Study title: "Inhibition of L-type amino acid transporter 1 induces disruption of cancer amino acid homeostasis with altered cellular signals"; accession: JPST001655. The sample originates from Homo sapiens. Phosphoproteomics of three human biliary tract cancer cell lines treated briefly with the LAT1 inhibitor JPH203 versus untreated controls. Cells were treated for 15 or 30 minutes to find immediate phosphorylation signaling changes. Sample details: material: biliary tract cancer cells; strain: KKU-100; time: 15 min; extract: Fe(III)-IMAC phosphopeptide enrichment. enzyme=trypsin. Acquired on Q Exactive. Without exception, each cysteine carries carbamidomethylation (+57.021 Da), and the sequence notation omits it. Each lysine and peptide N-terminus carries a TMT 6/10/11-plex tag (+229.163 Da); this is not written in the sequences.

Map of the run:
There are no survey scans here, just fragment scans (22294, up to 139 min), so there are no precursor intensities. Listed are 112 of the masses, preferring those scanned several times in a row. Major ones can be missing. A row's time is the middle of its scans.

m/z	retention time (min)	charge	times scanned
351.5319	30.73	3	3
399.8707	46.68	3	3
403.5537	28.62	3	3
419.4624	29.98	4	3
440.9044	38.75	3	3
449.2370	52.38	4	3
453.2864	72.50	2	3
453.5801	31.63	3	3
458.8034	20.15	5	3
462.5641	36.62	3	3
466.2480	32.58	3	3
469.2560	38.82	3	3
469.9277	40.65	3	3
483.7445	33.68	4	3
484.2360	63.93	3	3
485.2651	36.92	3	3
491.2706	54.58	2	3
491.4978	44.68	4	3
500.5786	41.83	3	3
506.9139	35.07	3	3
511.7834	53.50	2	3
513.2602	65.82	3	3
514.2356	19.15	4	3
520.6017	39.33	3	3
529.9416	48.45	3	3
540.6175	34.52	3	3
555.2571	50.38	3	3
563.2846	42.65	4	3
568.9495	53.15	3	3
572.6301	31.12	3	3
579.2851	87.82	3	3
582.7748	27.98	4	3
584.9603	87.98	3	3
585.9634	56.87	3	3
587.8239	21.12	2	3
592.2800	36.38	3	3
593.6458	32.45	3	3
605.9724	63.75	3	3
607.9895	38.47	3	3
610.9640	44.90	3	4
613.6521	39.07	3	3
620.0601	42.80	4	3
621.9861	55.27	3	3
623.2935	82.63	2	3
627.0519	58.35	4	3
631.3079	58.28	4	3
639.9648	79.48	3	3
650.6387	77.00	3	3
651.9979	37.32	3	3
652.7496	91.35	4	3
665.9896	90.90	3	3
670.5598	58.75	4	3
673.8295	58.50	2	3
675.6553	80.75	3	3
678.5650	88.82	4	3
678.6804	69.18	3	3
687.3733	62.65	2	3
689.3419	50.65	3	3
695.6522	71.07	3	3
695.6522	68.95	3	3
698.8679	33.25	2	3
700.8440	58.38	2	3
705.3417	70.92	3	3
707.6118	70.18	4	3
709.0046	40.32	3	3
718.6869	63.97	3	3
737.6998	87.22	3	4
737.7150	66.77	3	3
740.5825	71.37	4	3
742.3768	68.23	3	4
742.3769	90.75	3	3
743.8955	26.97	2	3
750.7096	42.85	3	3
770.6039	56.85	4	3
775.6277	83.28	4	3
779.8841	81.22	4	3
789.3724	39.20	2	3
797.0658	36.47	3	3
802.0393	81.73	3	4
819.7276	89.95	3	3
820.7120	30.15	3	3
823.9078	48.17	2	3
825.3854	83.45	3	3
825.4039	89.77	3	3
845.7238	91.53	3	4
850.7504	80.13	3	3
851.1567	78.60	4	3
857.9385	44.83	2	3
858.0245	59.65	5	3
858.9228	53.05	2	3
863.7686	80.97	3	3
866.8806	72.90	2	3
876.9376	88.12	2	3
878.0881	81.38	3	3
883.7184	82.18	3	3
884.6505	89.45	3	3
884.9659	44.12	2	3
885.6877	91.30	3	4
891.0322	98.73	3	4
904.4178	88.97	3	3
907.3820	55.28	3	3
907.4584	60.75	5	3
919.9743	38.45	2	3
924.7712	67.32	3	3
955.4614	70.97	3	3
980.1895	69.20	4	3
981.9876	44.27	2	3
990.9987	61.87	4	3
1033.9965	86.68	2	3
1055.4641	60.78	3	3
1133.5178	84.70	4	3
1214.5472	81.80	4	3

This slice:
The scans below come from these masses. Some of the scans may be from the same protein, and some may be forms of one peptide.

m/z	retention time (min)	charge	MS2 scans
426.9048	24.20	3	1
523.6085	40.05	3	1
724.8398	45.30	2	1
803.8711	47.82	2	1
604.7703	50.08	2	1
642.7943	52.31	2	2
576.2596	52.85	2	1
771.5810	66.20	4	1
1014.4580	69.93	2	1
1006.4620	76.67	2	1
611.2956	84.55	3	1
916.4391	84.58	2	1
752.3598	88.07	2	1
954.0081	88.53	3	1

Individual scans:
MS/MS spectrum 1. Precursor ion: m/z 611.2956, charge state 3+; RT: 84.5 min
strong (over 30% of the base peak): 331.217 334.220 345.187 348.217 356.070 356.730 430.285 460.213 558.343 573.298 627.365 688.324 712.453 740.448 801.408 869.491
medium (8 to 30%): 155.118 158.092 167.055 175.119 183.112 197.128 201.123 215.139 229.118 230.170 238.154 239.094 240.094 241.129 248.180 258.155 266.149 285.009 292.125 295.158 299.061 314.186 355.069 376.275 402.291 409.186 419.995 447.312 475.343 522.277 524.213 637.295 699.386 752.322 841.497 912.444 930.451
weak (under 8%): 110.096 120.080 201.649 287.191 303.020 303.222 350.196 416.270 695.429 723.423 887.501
Putative peptide: TVQS(+79.97)LEIDLDSM(+15.99)R - confident
Fragment matches:
b4-H3PO4 627.365
y6-CH4SO 688.324
b2 430.285
y5-CH4SO 573.298
y3-CH4SO 345.187
b1 331.217
b6-H3PO4 869.491
y7-CH4SO 801.408
b5-H3PO4 740.448
b3 558.343
y4-CH4SO 460.213
y1 175.119
whole tag 230.170
y6 752.322
y4 524.213
y5 637.295
y3 409.186
y8-CH4SO 930.451
a2 402.291
y1-NH3 158.092
y2-CH4SO 258.155
a1 303.222

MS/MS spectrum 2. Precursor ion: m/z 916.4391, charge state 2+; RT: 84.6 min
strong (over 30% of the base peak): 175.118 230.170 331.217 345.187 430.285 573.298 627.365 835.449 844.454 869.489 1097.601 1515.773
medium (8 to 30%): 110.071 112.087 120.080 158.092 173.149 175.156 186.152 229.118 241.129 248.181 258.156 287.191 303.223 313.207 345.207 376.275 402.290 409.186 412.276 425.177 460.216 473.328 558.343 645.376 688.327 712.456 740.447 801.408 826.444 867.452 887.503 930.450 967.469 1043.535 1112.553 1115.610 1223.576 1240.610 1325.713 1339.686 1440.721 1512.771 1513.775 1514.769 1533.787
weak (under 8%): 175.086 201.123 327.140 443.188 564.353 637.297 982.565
Same neutral mass as scan 1, at another charge and at about the same time. Recurring here: scan 1's b1, b2, b3, y1, y3 and y5.
Putative peptide: TVQS(+79.97)LEIDLDSM(+15.99)R - confident
Fragment matches:
y3-CH4SO 345.187
whole tag 230.170
y5-CH4SO 573.298
b1 331.217
y1 175.118
b2 430.285
b6-H3PO4 869.489
b4-H3PO4 627.365
b8-H3PO4 1097.601
b3 558.343
a1 303.223
b5-H3PO4 740.447
a2 402.290
b10-H3PO4 1325.713
y1-NH3 158.092
y7-CH4SO 801.408
y6-CH4SO 688.327
y9-CH4SO 1043.535
imm R-NH3 112.087
y3 409.186
y8-CH4SO 930.450
y4-CH4SO 460.216
b2-H2O 412.276
parent-H3PO4²⁺ 867.452
y2-CH4SO 258.156
b6 967.469
y5 637.297

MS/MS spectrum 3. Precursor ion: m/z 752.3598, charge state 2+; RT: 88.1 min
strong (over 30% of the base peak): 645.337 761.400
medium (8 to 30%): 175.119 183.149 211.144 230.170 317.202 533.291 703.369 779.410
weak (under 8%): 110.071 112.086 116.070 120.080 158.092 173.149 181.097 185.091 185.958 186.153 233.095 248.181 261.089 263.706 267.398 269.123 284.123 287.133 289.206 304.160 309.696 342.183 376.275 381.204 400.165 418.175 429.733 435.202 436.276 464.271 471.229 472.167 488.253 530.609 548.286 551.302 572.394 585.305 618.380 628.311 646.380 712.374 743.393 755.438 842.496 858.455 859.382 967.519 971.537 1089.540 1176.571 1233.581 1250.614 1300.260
Putative peptide: SFS(+79.97)LDPLMER - confident
Fragment matches:
y5 645.337
b5-H3PO4 761.400
y1 175.119
whole tag 230.170
PL internal 211.144
b1 317.202
parent-H3PO4²⁺ 703.369
PL-CO internal 183.149
b3-H3PO4 533.291
imm F 120.080
y5-NH3 628.311
a2 436.276
y3-NH3 418.175
y1-NH3 158.092
a1 289.206
ME internal 261.089
PLM internal 342.183
b2 464.271
b7-H3PO4 971.537
y3 435.202
PLME internal 471.229
y2 304.160
b4-H3PO4 646.380
b5 859.382
imm R-NH3 112.086
b6-H3PO4 858.455
y2-NH3 287.133
y9-H3PO4 1089.540
ME-CO internal 233.095
y4 548.286

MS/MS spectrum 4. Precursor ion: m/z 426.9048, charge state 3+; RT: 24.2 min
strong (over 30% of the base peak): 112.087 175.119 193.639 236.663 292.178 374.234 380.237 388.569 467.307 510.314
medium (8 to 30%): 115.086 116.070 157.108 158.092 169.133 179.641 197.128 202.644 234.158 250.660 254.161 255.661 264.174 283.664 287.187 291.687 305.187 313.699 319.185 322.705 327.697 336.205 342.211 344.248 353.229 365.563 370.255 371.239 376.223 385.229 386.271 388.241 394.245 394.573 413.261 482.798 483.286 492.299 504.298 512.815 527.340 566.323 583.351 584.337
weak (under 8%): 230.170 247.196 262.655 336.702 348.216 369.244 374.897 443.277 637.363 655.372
Putative peptide: RNT(+79.97)APVRR - confident
Fragment matches:
y1 175.119
b3-H3PO4²⁺ 292.178
b1²⁺ 193.639
y4-NH3 510.314
imm R-NH3 112.087
parent-H3PO4³⁺ 394.245
b4-H3PO4²⁺ 327.697
b2-NH3 483.286
y1-H2O 157.108
y4 527.340
b2²⁺ 250.660
b5-H3PO4²⁺ 376.223
y1-NH3 158.092
y4²⁺ 264.174
y4-NH3²⁺ 255.661
b1 386.271
b3-H3PO4 583.351
y3-NH3 413.261
PVR internal 353.229
whole tag 230.170

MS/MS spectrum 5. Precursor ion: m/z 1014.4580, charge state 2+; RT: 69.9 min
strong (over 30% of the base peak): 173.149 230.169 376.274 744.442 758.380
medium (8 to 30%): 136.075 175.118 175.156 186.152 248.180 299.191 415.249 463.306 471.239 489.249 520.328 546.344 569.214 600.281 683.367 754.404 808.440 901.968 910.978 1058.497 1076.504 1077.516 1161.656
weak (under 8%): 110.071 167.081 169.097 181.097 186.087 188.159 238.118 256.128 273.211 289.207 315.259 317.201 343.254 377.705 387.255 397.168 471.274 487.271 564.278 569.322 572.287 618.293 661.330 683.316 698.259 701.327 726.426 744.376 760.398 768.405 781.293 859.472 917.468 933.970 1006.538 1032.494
Putative peptide: S(+79.97)GDEM(+15.99)IFDPTM(+15.99)SK - probable
Fragment matches:
whole tag 230.169
y5-CH4SO 744.442
y1 376.274
y5 808.440
y3-CH4SO 546.344
y2 463.306
b3-H3PO4 471.239
b3 569.214
b4-H3PO4 600.281
b4 698.259
y6-CH4SO 859.472
b1 397.168
y7-CH4SO 1006.538
b5-CH4SO 781.293

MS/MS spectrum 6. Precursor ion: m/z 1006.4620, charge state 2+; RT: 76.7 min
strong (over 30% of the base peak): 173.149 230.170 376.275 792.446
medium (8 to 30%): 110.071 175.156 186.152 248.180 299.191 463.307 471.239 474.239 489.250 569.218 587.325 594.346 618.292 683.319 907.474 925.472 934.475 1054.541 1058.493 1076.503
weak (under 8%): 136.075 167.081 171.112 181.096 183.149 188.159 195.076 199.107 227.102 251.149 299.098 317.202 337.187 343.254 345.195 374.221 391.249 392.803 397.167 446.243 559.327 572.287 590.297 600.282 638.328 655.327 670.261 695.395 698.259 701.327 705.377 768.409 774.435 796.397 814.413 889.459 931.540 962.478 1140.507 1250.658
Compared with scan 5, the neutral mass is about 15.99 Da lighter. Recurring here: that scan's b1, b3, b4, y1 and y2. Moved by the same mass: scan 5's y5 to 792.446.
Putative peptide: S(+79.97)GDEM(+15.99)IFDPTMSK - confident
Fragment matches:
whole tag 230.170
y5 792.446
y1 376.275
y2 463.307
b3-H3PO4 471.239
y3 594.346
y6 907.474
b3 569.218
y7 1054.541
b4-H3PO4 600.282
y5-H2O 774.435
y4 695.395
b1 397.167
b4 698.259
y9-CH4SO 1250.658
y6-H2O 889.459
a4 670.261

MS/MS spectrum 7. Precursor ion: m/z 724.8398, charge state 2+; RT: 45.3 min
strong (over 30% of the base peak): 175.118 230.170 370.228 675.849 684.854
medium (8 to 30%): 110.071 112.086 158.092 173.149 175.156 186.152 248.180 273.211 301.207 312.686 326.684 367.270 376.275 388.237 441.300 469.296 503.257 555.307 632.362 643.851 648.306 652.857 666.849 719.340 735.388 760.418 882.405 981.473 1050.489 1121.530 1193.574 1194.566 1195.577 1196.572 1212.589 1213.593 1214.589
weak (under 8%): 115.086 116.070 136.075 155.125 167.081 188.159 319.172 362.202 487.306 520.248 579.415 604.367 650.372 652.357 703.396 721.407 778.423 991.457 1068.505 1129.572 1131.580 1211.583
Putative peptide: AS(+79.97)VYAGAGGSGSR - confident
Fragment matches:
whole tag 230.170
parent-H3PO4²⁺ 675.849
b2-H3PO4 370.228
y1 175.118
a1 273.211
b1 301.207
y10 882.405
b3-H3PO4 469.296
y12-H3PO4 1050.489
y11 981.473
y9 719.340
y1-NH3 158.092
b4-H3PO4 632.362
y8 648.306
b6-H3PO4 760.418
imm R-NH3 112.086
imm Y 136.075
y6 520.248
b5-H3PO4 703.396
y3 319.172

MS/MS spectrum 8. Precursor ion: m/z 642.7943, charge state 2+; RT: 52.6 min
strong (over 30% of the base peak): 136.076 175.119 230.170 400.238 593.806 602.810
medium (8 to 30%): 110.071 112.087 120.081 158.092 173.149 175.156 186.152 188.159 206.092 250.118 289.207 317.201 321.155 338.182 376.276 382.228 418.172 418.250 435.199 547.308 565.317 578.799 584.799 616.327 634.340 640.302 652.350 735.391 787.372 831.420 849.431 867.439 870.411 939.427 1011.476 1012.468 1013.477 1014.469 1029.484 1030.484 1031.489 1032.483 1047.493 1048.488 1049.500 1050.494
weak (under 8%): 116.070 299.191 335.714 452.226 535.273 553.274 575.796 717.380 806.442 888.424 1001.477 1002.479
Putative peptide: ST(+79.97)FSTNYR - possible / STFS(+79.97)TNYR - unlikely / STFST(+79.97)NYR - unlikely / S(+79.97)TFSTNYR - unlikely
Fragment matches (top candidate):
whole tag 230.170
imm Y 136.076
y1 175.119
b2-H3PO4 400.238
parent-H3PO4²⁺ 593.806
y1-NH3 158.092
b1 317.201
y6 787.372
y2-NH3 321.155
a1 289.207
imm F 120.081
imm R-NH3 112.087
y5 640.302
y2 338.182
y3-NH3 435.199
b4-H3PO4 634.340
b3-H3PO4 547.308
b5-H3PO4 735.391
b6-H3PO4 849.431
y7-H3PO4 870.411
y4 553.274
y3 452.226

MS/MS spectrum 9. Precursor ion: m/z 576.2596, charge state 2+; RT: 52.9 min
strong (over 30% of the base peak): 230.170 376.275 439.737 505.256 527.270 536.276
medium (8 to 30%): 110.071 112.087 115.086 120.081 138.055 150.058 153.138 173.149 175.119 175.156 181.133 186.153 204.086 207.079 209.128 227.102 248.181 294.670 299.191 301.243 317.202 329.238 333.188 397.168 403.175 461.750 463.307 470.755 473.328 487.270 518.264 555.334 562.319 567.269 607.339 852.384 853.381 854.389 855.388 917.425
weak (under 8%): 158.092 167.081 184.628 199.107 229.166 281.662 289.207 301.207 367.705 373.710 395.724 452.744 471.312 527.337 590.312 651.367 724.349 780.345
Putative peptide: STS(+79.97)FRGGM - possible / S(+79.97)TSFRGGM - unlikely / ST(+79.97)SFRGGM - unlikely
Fragment matches (top candidate):
whole tag 230.170
parent-H3PO4²⁺ 527.270
y1 150.058
b1 317.202
b3-H3PO4 487.270
imm F 120.081
imm R-NH3 112.087
y5 567.269
y4-NH3 403.175
y2 207.079
b7-H3PO4²⁺ 452.744
b5-H3PO4²⁺ 395.724
a1 289.207

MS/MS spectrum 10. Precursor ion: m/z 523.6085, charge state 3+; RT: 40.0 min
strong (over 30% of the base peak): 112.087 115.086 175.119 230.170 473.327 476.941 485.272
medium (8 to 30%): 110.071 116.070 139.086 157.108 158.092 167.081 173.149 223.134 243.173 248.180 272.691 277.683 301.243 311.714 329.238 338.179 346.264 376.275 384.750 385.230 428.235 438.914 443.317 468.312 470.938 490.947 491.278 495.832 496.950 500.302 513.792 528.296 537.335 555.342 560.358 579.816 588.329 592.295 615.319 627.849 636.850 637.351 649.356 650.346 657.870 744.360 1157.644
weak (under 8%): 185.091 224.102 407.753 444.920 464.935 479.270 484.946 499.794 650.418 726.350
Putative peptide: VRS(+79.97)LETENRR - probable / VRSLET(+79.97)ENRR - unlikely
Fragment matches (top candidate):
y1 175.119
whole tag 230.170
imm R-NH3 112.087
b3-H3PO4²⁺ 277.683
b2²⁺ 243.173
parent-H3PO4³⁺ iso1 491.278
b1 329.238
y1-H2O 157.108
y1-NH3 158.092
parent-H3PO4³⁺ 490.947
y3²⁺ 223.134
a1 301.243
y5²⁺ 338.179
b2-NH3 468.312
y3-NH3 428.235
b7-H3PO4²⁺ 513.792

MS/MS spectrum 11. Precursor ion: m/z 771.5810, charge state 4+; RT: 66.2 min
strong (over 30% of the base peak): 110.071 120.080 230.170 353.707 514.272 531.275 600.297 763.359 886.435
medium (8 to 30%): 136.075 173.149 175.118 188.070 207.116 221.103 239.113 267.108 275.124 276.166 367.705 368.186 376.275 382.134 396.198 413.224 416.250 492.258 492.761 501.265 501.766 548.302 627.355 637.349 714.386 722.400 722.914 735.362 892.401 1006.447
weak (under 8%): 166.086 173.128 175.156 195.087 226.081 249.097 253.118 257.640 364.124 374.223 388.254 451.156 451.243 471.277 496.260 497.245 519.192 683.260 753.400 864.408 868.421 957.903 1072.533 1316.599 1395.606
Putative peptide: WDS(+79.97)YENFNQHHEDSVDGSLTHTR - confident
Fragment matches:
imm H 110.071
imm F 120.080
y4 514.272
whole tag 230.170
b4-H3PO4 763.359
b2 531.275
b3-H3PO4 600.297
y8 886.435
y3 413.224
y1 175.118
imm Y 136.075
TH internal 239.113
b5-H3PO4 892.401
y5 627.355
y2 276.166
b6-H3PO4 1006.447
HE internal 267.108
b1 416.250
y6 714.386
HH internal 275.124
y3²⁺ 207.116
HED internal 382.134
TH-H2O internal 221.103
y3-NH3 396.198
y10 1072.533
HE-H2O internal 249.097
y7-H2O 753.400
HED-H2O internal 364.124
HHED internal 519.192
y4-NH3 497.245
y4²⁺ 257.640
y12 1316.599
y8-H2O 868.421
b9-H3PO4 1395.606
a1 388.254
y4-H2O 496.260

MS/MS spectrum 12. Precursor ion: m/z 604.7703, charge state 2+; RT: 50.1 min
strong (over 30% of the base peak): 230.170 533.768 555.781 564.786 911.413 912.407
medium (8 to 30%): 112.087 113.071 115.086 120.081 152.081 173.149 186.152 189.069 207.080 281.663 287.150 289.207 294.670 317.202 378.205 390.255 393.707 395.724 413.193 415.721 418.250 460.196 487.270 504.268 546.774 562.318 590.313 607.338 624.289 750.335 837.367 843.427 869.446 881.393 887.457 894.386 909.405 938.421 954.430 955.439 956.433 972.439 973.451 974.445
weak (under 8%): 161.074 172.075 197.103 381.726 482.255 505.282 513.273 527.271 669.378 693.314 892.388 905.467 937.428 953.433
Putative peptide: STS(+79.97)FRGGMG - likely
Fragment matches:
parent-H3PO4²⁺ 555.781
whole tag 230.170
b3-H3PO4 487.270
y6 624.289
b1 317.202
imm F 120.081
y2 207.080
imm R-NH3 112.087
y5-NH3 460.196
a1 289.207
b5-H3PO4²⁺ 395.724
b2 418.250
a2 390.255
y2-H2O 189.069
y7-H3PO4 693.314

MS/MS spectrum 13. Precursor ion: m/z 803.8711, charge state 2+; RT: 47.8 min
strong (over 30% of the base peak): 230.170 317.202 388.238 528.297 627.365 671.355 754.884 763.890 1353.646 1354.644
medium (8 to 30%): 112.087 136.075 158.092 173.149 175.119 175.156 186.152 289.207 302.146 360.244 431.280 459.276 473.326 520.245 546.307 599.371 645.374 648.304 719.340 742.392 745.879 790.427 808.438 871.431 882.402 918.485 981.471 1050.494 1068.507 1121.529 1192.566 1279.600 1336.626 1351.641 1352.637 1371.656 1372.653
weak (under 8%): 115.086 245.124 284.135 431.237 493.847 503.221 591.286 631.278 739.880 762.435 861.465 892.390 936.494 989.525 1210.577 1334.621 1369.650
Against scan 7, the neutral mass is about 158.06 Da heavier. Shared peaks include that scan's y1, y6, y8, y9, y10 and y11. Shifted by that mass: that scan's b1 to 459.276 (b3 here).
Putative peptide: SAAS(+79.97)VYAGAGGSGSR - confident
Fragment matches:
parent-H3PO4²⁺ 754.884
whole tag 230.170
b1 317.202
b5-H3PO4 627.365
b4-H3PO4 528.297
b2 388.238
b3 459.276
y10 882.402
a1 289.207
b6-H3PO4 790.427
y1 175.119
a2 360.244
y9 719.340
y13-H3PO4 1121.529
y8 648.304
y12-H3PO4 1050.494
imm Y 136.075
y11 981.471
y14-H3PO4 1192.566
b8-H3PO4 918.485
y1-NH3 158.092
y3-NH3 302.146
a3 431.280
imm R-NH3 112.087
y6 520.245
y6-NH3 503.221
b7-H3PO4 861.465
y2-NH3 245.124
b9-H3PO4 989.525
y7 591.286
y8-NH3 631.278

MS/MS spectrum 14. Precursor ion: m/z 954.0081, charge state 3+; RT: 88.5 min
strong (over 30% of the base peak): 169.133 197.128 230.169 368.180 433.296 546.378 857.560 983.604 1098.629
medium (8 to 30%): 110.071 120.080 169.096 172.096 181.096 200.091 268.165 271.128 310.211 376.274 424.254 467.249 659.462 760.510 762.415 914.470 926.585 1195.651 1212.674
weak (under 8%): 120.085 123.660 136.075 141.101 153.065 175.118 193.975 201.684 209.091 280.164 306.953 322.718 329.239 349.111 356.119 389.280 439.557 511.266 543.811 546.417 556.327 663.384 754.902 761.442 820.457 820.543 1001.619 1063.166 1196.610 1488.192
Putative peptide: no peptide assigned

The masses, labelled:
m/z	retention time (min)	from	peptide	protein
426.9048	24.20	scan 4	RNT(+79.97)APVRR	TNS2
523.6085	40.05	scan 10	VRS(+79.97)LETENRR (site uncertain)	KRT18 (or a close relative)
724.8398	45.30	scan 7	AS(+79.97)VYAGAGGSGSR	KRT18 (or a close relative)
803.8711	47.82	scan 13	SAAS(+79.97)VYAGAGGSGSR	KRT18 (or a close relative)
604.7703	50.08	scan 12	STS(+79.97)FRGGMG (uncertain)	KRT18 (or a close relative), if the peptide is right
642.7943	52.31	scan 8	ST(+79.97)FSTNYR (site uncertain)	KRT18 (or a close relative)
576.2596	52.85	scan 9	STS(+79.97)FRGGM (site uncertain)	KRT18 (or a close relative)
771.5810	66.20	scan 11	WDS(+79.97)YENFNQHHEDSVDGSLTHTR	TNS2
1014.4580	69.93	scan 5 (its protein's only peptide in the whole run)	S(+79.97)GDEM(+15.99)IFDPTM(+15.99)SK	EIF2S2 (rests on one peptide)
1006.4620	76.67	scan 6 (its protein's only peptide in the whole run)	S(+79.97)GDEM(+15.99)IFDPTMSK	EIF2S2 (rests on one peptide)
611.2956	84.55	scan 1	TVQS(+79.97)LEIDLDSM(+15.99)R	KRT18 (or a close relative)
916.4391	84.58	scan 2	TVQS(+79.97)LEIDLDSM(+15.99)R	KRT18 (or a close relative)
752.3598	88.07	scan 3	SFS(+79.97)LDPLMER	TNS2
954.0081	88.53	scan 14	unassigned	-

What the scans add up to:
- Scans 1, 2, 7, 8, 9, 10 and 13: 6 peptides of Keratin, type I cytoskeletal 18 (KRT18, P05783). These scans cover residues 7-14, 31-45, 51-58, 98-107 and 302-314 of its 430 residues. Scan 12 may belong here too.
- Scans 3, 4 and 11: 3 peptides of Tensin-2 (TNS2, Q63HR2). These scans cover residues 89-96, 118-127 and 453-475 of its 1409 residues.